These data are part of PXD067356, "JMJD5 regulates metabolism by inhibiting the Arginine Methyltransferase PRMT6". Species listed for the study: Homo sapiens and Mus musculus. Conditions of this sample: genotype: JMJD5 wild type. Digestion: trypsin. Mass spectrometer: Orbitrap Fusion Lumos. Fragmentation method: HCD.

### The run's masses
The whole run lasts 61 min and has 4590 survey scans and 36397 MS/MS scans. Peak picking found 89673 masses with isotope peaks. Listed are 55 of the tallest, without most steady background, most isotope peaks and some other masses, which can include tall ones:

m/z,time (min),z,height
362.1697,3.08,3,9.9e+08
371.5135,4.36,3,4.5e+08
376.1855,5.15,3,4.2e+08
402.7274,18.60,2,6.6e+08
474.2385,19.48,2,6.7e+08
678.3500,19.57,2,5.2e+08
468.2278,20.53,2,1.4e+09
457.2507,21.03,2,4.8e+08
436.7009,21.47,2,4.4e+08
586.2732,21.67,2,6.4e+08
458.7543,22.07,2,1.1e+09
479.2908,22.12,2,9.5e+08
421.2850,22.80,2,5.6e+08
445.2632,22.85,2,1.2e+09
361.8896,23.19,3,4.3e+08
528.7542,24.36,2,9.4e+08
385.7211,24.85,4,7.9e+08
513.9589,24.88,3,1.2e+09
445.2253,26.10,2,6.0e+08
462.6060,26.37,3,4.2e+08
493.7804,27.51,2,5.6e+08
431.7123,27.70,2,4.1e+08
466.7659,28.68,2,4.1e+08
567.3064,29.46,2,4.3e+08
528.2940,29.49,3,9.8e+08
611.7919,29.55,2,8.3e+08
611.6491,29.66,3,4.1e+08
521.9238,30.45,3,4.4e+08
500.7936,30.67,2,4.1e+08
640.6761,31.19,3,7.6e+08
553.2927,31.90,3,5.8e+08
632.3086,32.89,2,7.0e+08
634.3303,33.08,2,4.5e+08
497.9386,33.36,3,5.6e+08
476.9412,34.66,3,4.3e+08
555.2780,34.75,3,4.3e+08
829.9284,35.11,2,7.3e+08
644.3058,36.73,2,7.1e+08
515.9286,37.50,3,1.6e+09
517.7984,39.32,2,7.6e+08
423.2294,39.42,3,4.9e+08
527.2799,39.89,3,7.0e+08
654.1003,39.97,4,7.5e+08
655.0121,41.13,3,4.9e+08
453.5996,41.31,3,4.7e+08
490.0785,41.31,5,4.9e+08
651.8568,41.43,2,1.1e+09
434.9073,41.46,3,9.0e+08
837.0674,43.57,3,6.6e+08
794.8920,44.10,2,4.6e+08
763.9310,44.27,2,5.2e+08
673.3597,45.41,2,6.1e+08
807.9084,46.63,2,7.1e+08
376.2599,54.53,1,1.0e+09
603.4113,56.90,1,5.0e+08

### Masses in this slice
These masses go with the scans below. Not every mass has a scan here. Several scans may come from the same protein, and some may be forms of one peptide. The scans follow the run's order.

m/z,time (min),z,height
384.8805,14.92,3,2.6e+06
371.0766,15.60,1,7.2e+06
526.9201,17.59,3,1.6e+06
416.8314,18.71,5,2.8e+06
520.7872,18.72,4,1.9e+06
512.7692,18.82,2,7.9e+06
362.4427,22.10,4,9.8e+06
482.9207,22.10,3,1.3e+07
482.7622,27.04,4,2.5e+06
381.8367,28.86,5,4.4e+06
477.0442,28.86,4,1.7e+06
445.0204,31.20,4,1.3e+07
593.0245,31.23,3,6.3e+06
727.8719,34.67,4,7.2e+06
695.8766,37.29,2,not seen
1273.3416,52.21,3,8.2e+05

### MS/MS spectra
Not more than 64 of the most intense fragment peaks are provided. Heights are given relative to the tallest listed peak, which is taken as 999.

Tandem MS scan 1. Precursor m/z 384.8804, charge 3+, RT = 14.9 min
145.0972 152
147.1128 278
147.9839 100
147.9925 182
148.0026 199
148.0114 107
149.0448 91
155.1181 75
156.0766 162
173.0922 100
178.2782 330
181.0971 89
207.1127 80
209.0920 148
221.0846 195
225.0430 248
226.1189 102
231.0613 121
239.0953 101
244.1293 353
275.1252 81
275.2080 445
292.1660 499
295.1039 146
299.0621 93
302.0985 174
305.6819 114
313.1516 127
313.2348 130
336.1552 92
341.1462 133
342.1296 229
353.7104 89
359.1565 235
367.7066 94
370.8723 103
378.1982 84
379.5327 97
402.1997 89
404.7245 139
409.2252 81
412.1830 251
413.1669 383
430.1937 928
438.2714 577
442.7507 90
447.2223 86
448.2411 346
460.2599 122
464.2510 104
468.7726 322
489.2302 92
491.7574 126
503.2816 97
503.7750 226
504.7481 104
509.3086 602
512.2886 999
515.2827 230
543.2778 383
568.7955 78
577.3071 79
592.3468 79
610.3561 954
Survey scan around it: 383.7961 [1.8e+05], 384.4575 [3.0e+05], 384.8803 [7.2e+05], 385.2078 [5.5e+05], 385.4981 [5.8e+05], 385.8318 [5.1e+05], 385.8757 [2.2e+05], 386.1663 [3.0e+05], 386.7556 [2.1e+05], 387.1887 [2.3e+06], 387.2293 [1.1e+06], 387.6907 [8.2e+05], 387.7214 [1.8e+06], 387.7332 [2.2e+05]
Call: KDDAITAYKK
Probability: 99%
Protein: Polymerase delta-interacting protein 3 (POLDIP3, Q9BY77)
Interpreted peaks: 145.0972 is internal TA-CO | 147.1128 is y1 | 173.0922 is internal TA | 226.1189 is b2-H2O | 231.0613 is internal DD | 244.1293 is b2 | 275.2080 is y2 | 292.1660 is internal YK | 302.0985 is internal DDA | 305.6819 is y5²⁺ | 336.1552 is internal TAY | 341.1462 is b3-H2O | 342.1296 is b3-NH3 | 353.7104 is y6-NH3²⁺ | 359.1565 is b3 | 402.1997 is a4 | 412.1830 is b4-H2O | 413.1669 is b4-NH3 | 430.1937 is b4 | 438.2714 is y3 | 464.2510 is internal TAYK | 509.3086 is y4 | 515.2827 is a5 | 543.2778 is b5 | 592.3468 is y5-H2O | 610.3561 is y5

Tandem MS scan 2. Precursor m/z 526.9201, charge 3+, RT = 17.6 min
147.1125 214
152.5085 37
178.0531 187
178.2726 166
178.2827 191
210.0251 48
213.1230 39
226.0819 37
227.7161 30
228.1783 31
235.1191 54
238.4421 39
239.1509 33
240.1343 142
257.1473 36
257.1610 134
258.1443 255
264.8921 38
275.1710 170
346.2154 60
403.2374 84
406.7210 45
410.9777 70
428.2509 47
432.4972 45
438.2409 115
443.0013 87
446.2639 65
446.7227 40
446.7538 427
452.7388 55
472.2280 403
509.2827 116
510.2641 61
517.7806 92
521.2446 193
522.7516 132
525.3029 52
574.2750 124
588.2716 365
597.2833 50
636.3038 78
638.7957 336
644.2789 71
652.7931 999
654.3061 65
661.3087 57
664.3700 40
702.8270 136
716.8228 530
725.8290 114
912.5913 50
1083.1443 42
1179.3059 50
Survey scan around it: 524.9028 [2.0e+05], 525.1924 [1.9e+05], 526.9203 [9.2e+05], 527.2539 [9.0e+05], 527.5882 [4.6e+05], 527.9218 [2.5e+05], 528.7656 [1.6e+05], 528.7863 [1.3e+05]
Call: RSRWNQDTMEQK
Probability: 90%
Protein: Splicing factor 1 (SF1, Q15637)
Interpreted peaks: 147.1125 is y1 | 257.1610 is y2-H2O | 258.1443 is y2-NH3 | 275.1710 is y2 | 472.2280 is b7²⁺ | 521.2446 is precursor-NH3³⁺ | 522.7516 is b8²⁺ | 588.2716 is b9²⁺ | 636.3038 is y5 | 644.2789 is b10-NH3²⁺ | 652.7931 is b10²⁺ | 716.8228 is b11²⁺

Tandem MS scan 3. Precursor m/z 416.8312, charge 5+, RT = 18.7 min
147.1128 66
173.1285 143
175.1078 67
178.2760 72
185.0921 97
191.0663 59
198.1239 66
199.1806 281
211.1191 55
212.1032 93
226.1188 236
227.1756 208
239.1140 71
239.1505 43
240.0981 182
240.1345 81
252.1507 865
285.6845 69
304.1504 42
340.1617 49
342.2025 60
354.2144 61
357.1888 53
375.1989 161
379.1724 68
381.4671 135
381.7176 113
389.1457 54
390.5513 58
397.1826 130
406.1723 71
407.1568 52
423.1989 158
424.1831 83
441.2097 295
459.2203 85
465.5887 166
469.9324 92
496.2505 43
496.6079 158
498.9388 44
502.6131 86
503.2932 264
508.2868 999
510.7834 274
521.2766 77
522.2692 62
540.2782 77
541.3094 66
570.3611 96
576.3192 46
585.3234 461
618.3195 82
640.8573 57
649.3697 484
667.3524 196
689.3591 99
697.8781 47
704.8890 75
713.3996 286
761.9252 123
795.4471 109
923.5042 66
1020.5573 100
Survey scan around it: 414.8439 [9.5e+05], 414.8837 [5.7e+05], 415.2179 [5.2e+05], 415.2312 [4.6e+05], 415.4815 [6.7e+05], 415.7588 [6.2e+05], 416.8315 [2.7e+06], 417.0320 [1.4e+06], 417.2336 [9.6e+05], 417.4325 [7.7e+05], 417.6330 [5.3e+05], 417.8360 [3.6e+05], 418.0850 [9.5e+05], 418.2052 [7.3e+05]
Call: QQTTVPQKPRQVADAREK
Probability: 99%
Protein: Polymerase delta-interacting protein 3 (POLDIP3, Q9BY77)
Interpreted peaks: 147.1128 is y1 | 198.1239 is internal PQ-CO | 226.1188 is internal PQ | 239.1140 is b2-H2O | 240.0981 is b2-NH3 | 252.1507 is y4²⁺ | 340.1617 is b3-H2O | 354.2144 is internal PQK | 357.1888 is internal ARE | 390.5513 is y10³⁺ | 441.2097 is b4-H2O | 459.2203 is b4 | 503.2932 is y4 | 508.2868 is y13³⁺ | 540.2782 is b5-H2O | 541.3094 is y14³⁺ | 576.3192 is y10-H2O²⁺ | 585.3234 is y10²⁺ | 618.3195 is y5 | 640.8573 is y11-NH3²⁺ | 649.3697 is y11²⁺ | 667.3524 is internal PRQVAD | 689.3591 is y6 | 704.8890 is y12-NH3²⁺ | 713.3996 is y12²⁺ | 761.9252 is y13²⁺

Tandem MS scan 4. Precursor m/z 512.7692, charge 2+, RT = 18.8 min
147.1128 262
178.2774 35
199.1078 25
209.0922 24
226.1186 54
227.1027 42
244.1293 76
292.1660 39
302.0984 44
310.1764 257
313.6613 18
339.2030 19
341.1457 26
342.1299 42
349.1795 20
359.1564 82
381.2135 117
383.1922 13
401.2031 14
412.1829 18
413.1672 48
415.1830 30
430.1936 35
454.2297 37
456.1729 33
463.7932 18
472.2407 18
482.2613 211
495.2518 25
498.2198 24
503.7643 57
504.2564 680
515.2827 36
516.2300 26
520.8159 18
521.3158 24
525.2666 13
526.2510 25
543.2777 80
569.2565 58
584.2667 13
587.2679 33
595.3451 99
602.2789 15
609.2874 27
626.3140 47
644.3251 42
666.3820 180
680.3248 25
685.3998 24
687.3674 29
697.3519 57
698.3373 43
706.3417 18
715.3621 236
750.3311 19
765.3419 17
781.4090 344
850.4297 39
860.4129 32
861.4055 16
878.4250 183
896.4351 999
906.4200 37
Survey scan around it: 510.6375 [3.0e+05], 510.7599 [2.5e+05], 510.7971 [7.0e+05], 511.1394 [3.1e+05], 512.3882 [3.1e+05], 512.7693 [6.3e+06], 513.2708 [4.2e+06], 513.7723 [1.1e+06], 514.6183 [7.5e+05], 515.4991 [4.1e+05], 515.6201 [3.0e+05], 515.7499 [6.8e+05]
Against scan 1, this peptide measures about 128.10 Da lighter. Shared peaks include scan 1's b2, b3, b4, b5 and y1. Shifted by that mass: that scan's y3 to 310.1764 (y2 here), y4 to 381.2135 (y3 here), y5 to 482.2613 (y4 here).
Call: KDDAITAYK
Probability: 99%
Protein: Polymerase delta-interacting protein 3 (POLDIP3, Q9BY77)
Interpreted peaks: 147.1128 is y1 | 226.1186 is b2-H2O | 227.1027 is b2-NH3 | 244.1293 is b2 | 292.1660 is y2-H2O | 302.0984 is internal DDA | 310.1764 is y2 | 313.6613 is b6-H2O²⁺ | 341.1457 is b3-H2O | 342.1299 is b3-NH3 | 349.1795 is b7-H2O²⁺ | 359.1564 is b3 | 381.2135 is y3 | 401.2031 is internal DAIT | 412.1829 is b4-H2O | 413.1672 is b4-NH3 | 415.1830 is internal DDAI | 430.1936 is b4 | 482.2613 is y4 | 503.7643 is precursor-H2O²⁺ | 504.2564 is precursor-NH3²⁺ | 515.2827 is a5 | 525.2666 is b5-H2O | 526.2510 is b5-NH3 | 543.2777 is b5 | 595.3451 is y5 | 626.3140 is b6-H2O | 644.3251 is b6 | 666.3820 is y6 | 687.3674 is a7 | 697.3519 is b7-H2O | 698.3373 is b7-NH3 | 715.3621 is b7 | 781.4090 is y7 | 850.4297 is a8 | 860.4129 is b8-H2O | 861.4055 is b8-NH3 | 878.4250 is b8 | 896.4351 is y8

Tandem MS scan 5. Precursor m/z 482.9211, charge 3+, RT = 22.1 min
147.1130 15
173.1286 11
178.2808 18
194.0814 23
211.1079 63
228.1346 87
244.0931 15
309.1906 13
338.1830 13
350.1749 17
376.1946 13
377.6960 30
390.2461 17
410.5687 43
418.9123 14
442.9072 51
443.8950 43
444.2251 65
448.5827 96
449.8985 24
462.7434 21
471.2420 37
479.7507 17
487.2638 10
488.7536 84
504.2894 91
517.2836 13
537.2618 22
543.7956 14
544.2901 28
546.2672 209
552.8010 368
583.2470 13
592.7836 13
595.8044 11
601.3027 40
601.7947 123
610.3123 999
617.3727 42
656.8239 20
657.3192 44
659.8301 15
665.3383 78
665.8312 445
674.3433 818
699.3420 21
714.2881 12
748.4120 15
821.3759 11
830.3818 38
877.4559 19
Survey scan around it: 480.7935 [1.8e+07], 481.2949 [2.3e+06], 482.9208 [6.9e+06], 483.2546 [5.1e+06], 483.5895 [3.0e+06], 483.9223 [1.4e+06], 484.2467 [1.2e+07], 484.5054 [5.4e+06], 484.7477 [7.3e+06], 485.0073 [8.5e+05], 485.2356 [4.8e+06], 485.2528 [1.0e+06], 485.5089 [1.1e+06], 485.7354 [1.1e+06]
Call: VQDAREMLNSRK
Probability: 99%
Protein: Polymerase delta-interacting protein 3 (POLDIP3, Q9BY77)
Interpreted peaks: 147.1130 is y1 | 211.1079 is b2-NH3 | 228.1346 is b2 | 244.0931 is internal QD | 309.1906 is y5²⁺ | 350.1749 is b6²⁺ | 390.2461 is y3 | 449.8985 is y11³⁺ | 487.2638 is y4-NH3 | 504.2894 is y4 | 517.2836 is y8²⁺ | 543.7956 is y9-H2O²⁺ | 544.2901 is y9-NH3²⁺ | 552.8010 is y9²⁺ | 610.3123 is y10²⁺ | 617.3727 is y5 | 665.3383 is y11-H2O²⁺ | 665.8312 is y11-NH3²⁺ | 674.3433 is y11²⁺ | 699.3420 is b6 | 748.4120 is y6 | 830.3818 is b7 | 877.4559 is y7

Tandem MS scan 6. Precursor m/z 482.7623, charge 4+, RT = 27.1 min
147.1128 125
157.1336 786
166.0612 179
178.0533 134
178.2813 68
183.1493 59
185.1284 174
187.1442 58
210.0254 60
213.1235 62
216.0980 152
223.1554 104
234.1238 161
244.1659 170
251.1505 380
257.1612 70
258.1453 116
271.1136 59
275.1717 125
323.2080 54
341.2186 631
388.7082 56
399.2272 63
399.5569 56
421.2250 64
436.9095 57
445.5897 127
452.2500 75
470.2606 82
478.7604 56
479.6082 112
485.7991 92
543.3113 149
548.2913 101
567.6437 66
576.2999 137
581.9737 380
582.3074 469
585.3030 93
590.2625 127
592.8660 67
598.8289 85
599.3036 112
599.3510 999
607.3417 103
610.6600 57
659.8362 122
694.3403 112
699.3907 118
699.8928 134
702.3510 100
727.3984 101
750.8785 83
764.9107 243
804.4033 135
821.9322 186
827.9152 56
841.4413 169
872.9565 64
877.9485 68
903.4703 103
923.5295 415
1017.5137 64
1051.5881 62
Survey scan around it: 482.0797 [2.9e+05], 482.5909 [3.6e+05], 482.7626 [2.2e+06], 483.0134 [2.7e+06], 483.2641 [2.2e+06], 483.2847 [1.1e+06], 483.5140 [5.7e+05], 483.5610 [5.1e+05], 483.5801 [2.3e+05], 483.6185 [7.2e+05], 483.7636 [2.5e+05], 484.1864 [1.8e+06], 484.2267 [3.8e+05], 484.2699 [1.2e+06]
Call: ALTNMSRTLVNKEEPPK
Probability: 99%
Protein: Polymerase delta-interacting protein 3 (POLDIP3, Q9BY77)
Interpreted peaks: 147.1128 is y1 | 157.1336 is a2 | 185.1284 is b2 | 244.1659 is y2 | 323.2080 is y3-H2O | 341.2186 is y3 | 421.2250 is y7²⁺ | 452.2500 is y4-H2O | 470.2606 is y4 | 548.2913 is y14³⁺ | 581.9737 is y15³⁺ | 582.3074 is y15³⁺ M+1 | 599.3036 is y5 | 699.3907 is y12²⁺ | 699.8928 is y12²⁺ M+1 | 727.3984 is y6 | 764.9107 is y13²⁺ | 821.9322 is y14²⁺ | 841.4413 is y7

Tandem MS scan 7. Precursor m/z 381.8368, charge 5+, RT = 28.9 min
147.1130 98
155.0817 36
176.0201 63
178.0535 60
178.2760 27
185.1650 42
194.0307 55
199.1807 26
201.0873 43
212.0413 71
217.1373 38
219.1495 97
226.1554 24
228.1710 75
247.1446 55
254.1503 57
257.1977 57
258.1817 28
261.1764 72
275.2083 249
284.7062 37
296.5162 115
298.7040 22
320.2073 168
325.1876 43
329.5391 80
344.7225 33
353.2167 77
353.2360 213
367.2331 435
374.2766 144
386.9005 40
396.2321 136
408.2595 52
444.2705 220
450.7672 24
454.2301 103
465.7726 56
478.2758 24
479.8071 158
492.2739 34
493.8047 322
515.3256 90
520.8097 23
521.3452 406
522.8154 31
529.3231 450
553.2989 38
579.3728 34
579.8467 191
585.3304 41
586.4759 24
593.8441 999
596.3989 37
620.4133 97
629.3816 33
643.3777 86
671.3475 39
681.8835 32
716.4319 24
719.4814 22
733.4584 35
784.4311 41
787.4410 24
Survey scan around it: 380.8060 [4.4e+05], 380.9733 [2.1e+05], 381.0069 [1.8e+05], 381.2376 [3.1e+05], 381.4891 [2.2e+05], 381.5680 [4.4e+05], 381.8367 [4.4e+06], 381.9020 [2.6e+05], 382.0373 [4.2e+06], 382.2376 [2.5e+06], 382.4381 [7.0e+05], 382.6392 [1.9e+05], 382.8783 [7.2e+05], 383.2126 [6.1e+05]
Call: RARLVHPGVAEVVFVKK
Probability: 99%
Protein: Polymerase delta-interacting protein 3 (POLDIP3, Q9BY77)
Interpreted peaks: 147.1130 is y1 | 155.0817 is internal PG | 201.0873 is internal AE | 219.1495 is internal VF-CO | 228.1710 is internal VK | 247.1446 is internal VF | 254.1503 is internal PGV | 257.1977 is y2-H2O | 258.1817 is y2-NH3 | 261.1764 is y4²⁺ | 275.2083 is y2 | 296.5162 is b8³⁺ | 298.7040 is b5²⁺ | 325.1876 is internal PGVA | 329.5391 is b9³⁺ | 353.2167 is b10³⁺ | 367.2331 is b6²⁺ | 374.2766 is y3 | 396.2321 is b11³⁺ | 444.2705 is b8²⁺ | 454.2301 is internal PGVAE | 493.8047 is b9²⁺ | 520.8097 is b10-NH3²⁺ | 521.3452 is y4 | 529.3231 is b10²⁺ | 553.2989 is internal PGVAEV | 579.3728 is b5-NH3 | 585.3304 is b11-NH3²⁺ | 593.8441 is b11²⁺ | 596.3989 is b5 | 620.4133 is y5 | 643.3777 is b12²⁺ | 716.4319 is b6-NH3 | 719.4814 is y6 | 733.4584 is b6

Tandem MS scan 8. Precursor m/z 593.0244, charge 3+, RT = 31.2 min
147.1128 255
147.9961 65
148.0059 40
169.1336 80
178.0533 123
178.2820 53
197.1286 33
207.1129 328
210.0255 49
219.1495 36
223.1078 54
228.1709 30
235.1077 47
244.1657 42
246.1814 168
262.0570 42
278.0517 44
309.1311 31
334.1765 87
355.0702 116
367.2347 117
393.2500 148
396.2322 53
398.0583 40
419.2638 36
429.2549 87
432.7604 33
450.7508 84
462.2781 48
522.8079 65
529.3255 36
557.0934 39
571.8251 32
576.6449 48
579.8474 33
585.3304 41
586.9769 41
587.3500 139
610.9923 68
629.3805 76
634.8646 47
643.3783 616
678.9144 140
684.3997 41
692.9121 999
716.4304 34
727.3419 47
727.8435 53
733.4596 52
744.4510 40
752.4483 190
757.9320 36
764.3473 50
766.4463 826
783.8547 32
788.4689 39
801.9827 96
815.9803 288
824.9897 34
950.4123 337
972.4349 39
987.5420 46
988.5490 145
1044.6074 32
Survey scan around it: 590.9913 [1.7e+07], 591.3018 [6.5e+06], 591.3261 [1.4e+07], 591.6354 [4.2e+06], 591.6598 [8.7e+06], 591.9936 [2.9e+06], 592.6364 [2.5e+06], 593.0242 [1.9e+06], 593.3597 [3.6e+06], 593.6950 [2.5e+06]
Relative to scan 7, this peptide measures about 128.10 Da lighter. The peaks in common include scan 7's b6, b6²⁺, b10²⁺, b12²⁺ and y1. Moved by the same mass, divided by the ion's charge: that scan's y3 to 246.1814 (y2 here), y4 to 393.2500 (y3 here), y4²⁺ to 197.1286 (y3²⁺ here).
Call: RARLVHPGVAEVVFVK
Probability: 90%
Protein: Polymerase delta-interacting protein 3 (POLDIP3, Q9BY77)
Interpreted peaks: 147.1128 is y1 | 197.1286 is y3²⁺ | 228.1709 is y2-H2O | 246.1814 is y2 | 367.2347 is b6²⁺ | 393.2500 is y3 | 522.8079 is y10²⁺ | 529.3255 is b10²⁺ | 585.3304 is b11-NH3²⁺ | 587.3500 is precursor-NH3³⁺ | 634.8646 is b12-NH3²⁺ | 643.3783 is b12²⁺ | 684.3997 is b13-NH3²⁺ | 692.9121 is b13²⁺ | 716.4304 is b6-NH3 | 733.4596 is b6 | 757.9320 is b14-NH3²⁺ | 766.4463 is b14²⁺ | 801.9827 is y15-H2O²⁺ | 815.9803 is b15²⁺ | 1044.6074 is y10

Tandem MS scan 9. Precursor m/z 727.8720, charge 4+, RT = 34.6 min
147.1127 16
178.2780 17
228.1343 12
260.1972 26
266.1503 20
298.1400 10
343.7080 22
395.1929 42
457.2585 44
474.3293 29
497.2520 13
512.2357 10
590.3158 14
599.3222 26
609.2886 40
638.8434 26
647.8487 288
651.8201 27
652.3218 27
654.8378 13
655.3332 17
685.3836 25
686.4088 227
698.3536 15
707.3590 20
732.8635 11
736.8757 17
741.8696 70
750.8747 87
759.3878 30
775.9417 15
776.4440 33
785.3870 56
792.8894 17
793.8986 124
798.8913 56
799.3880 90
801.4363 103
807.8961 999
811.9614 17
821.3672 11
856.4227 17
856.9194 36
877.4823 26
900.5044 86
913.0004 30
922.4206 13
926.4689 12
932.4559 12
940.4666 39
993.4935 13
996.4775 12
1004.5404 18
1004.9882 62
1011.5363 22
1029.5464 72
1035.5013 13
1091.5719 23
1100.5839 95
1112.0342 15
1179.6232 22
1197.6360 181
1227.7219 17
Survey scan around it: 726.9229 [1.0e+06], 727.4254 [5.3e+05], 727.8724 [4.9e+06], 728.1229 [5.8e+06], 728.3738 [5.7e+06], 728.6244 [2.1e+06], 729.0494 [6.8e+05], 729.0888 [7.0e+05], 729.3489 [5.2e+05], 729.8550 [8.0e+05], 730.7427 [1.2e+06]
Call: ESELPRRVNSASSSNPPAEVDPDTILK
Probability: 90%
Protein: Polymerase delta-interacting protein 3 (POLDIP3, Q9BY77)
Interpreted peaks: 147.1127 is y1 | 260.1972 is y2 | 266.1503 is internal PPA | 298.1400 is internal PAE | 343.7080 is y6²⁺ | 395.1929 is internal PPAE | 474.3293 is y4 | 512.2357 is internal PAEVD | 590.3158 is y11-H2O²⁺ | 599.3222 is y11²⁺ | 609.2886 is internal PPAEVD | 638.8434 is y12-H2O²⁺ | 647.8487 is y12²⁺ | 654.8378 is b12-H2O²⁺ | 655.3332 is b12-NH3²⁺ | 686.4088 is y6 | 698.3536 is b13-H2O²⁺ | 707.3590 is b13²⁺ | 741.8696 is b14-H2O²⁺ | 750.8747 is b14²⁺ | 798.8913 is b15-H2O²⁺ | 799.3880 is b15-NH3²⁺ | 801.4363 is y7 | 807.8961 is b15²⁺ | 856.4227 is b16²⁺ | 900.5044 is y8 | 940.4666 is b18²⁺ | 996.4775 is b19-NH3²⁺ | 1004.9882 is b19²⁺ | 1011.5363 is y9-H2O | 1029.5464 is y9 | 1100.5839 is y10 | 1112.0342 is b21²⁺ | 1179.6232 is y11-H2O | 1197.6360 is y11

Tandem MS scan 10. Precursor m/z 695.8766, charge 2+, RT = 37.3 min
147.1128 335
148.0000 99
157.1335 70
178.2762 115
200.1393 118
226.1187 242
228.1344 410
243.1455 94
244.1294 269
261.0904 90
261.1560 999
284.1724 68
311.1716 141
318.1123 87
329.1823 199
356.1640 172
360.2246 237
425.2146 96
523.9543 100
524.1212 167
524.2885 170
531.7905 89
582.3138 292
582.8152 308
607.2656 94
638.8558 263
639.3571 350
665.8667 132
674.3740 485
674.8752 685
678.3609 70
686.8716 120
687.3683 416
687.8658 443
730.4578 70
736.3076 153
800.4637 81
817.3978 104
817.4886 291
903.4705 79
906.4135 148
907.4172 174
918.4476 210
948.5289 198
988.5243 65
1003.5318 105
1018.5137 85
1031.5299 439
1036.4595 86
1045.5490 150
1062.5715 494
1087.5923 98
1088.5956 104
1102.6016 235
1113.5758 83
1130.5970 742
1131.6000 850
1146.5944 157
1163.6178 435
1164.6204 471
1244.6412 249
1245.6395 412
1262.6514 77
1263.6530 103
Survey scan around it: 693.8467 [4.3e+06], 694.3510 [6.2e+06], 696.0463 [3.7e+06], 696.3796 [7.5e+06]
Call: [Carbamyl]-ALTNMSRTLVNK
Probability: 85%
Alternative assignments: anything else (15%)
Protein: Polymerase delta-interacting protein 3 (POLDIP3, Q9BY77)
Interpreted peaks: 147.1128 is y1 | 200.1393 is a2 | 228.1344 is b2 | 243.1455 is y2-H2O | 244.1294 is y2-NH3 | 261.1560 is y2 | 311.1716 is b3-H2O | 329.1823 is b3 | 360.2246 is y3 | 425.2146 is b4-H2O | 531.7905 is y9²⁺ | 582.3138 is y10²⁺ | 582.8152 is y10²⁺ M+1 | 638.8558 is y11²⁺ | 639.3571 is y11²⁺ M+1 | 686.8716 is precursor-H2O²⁺ | 687.3683 is precursor-NH3²⁺ | 687.8658 is precursor-NH3²⁺ M+1 | 730.4578 is y6 | 800.4637 is y7-NH3 | 817.3978 is b7 | 817.4886 is y7 | 918.4476 is b8 | 948.5289 is y8 | 1003.5318 is a9 | 1031.5299 is b9 | 1045.5490 is y9-NH3 | 1062.5715 is y9 | 1102.6016 is a10 | 1113.5758 is b10-NH3 | 1130.5970 is b10 | 1131.6000 is b10 M+1 | 1146.5944 is y10-NH3 | 1163.6178 is y10 | 1164.6204 is y10 M+1 | 1244.6412 is b11

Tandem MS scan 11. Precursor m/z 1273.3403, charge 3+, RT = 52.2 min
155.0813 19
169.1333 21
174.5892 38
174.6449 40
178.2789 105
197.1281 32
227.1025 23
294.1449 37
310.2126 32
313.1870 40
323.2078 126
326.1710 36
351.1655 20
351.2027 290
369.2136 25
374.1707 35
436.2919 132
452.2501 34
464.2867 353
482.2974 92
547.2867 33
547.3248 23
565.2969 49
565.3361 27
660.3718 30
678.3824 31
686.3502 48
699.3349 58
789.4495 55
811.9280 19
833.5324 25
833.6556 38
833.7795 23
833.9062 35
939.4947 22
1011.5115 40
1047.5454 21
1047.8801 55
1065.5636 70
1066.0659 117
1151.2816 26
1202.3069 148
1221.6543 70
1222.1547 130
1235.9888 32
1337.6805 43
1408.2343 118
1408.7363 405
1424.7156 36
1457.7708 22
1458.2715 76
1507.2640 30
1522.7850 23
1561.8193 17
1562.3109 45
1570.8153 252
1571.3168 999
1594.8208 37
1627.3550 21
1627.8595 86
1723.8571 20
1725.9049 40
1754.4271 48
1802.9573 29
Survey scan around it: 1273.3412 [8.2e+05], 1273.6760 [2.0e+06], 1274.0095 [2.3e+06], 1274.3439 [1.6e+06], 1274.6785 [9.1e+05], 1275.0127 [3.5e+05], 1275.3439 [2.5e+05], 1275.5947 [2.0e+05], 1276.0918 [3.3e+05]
Call: [Acetyl]-ATPGPVIPEVPFEPSKPPVIEGLSPTVYRNPESFK
Probability: 90%
Protein: HIG1 domain family member 2A, mitochondrial (HIGD2A, Q9BW72)
Interpreted peaks: 294.1449 is b3-H2O | 351.1655 is b4-H2O | 547.2867 is b6-H2O | 565.2969 is b6 | 660.3718 is b7-H2O | 678.3824 is b7 | 1065.5636 is y19²⁺ | 1066.0659 is y19²⁺ M+1 | 1221.6543 is y22²⁺ | 1222.1547 is y22²⁺ M+1 | 1337.6805 is y11 | 1408.2343 is y25²⁺ | 1424.7156 is y12 | 1457.7708 is y26²⁺ | 1561.8193 is y28-H2O²⁺ | 1562.3109 is y28-NH3²⁺ | 1570.8153 is y28²⁺ | 1594.8208 is y14 | 1627.3550 is y29²⁺ | 1723.8571 is y15

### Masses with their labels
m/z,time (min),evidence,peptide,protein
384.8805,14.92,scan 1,KDDAITAYKK,POLDIP3
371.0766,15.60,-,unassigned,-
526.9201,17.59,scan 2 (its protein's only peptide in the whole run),RSRWNQDTMEQK,SF1 (rests on one peptide)
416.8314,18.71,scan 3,QQTTVPQKPRQVADAREK,POLDIP3
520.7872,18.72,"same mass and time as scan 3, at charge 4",QQTTVPQKPRQVADAREK,POLDIP3
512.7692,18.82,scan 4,KDDAITAYK,POLDIP3
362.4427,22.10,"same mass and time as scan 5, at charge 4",VQDAREMLNSRK,POLDIP3
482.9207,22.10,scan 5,VQDAREMLNSRK,POLDIP3
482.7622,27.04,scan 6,ALTNMSRTLVNKEEPPK,POLDIP3
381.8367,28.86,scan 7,RARLVHPGVAEVVFVKK,POLDIP3
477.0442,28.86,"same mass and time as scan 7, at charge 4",RARLVHPGVAEVVFVKK,POLDIP3
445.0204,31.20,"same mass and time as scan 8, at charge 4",RARLVHPGVAEVVFVK,POLDIP3
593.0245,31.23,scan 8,RARLVHPGVAEVVFVK,POLDIP3
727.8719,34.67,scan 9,ESELPRRVNSASSSNPPAEVDPDTILK,POLDIP3
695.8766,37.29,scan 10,[Carbamyl]-ALTNMSRTLVNK,POLDIP3
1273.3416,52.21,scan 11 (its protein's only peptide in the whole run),[Acetyl]-ATPGPVIPEVPFEPSKPPVIEGLSPTVYRNPESFK,HIGD2A (rests on one peptide)

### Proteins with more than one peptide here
- Scans 1, 3, 4, 5, 6, 7, 8, 9 and 10: 9 peptides of Polymerase delta-interacting protein 3 (POLDIP3, Q9BY77). These scans cover residues 91-120, 249-265, 308-333 and 374-400 of its 421 residues.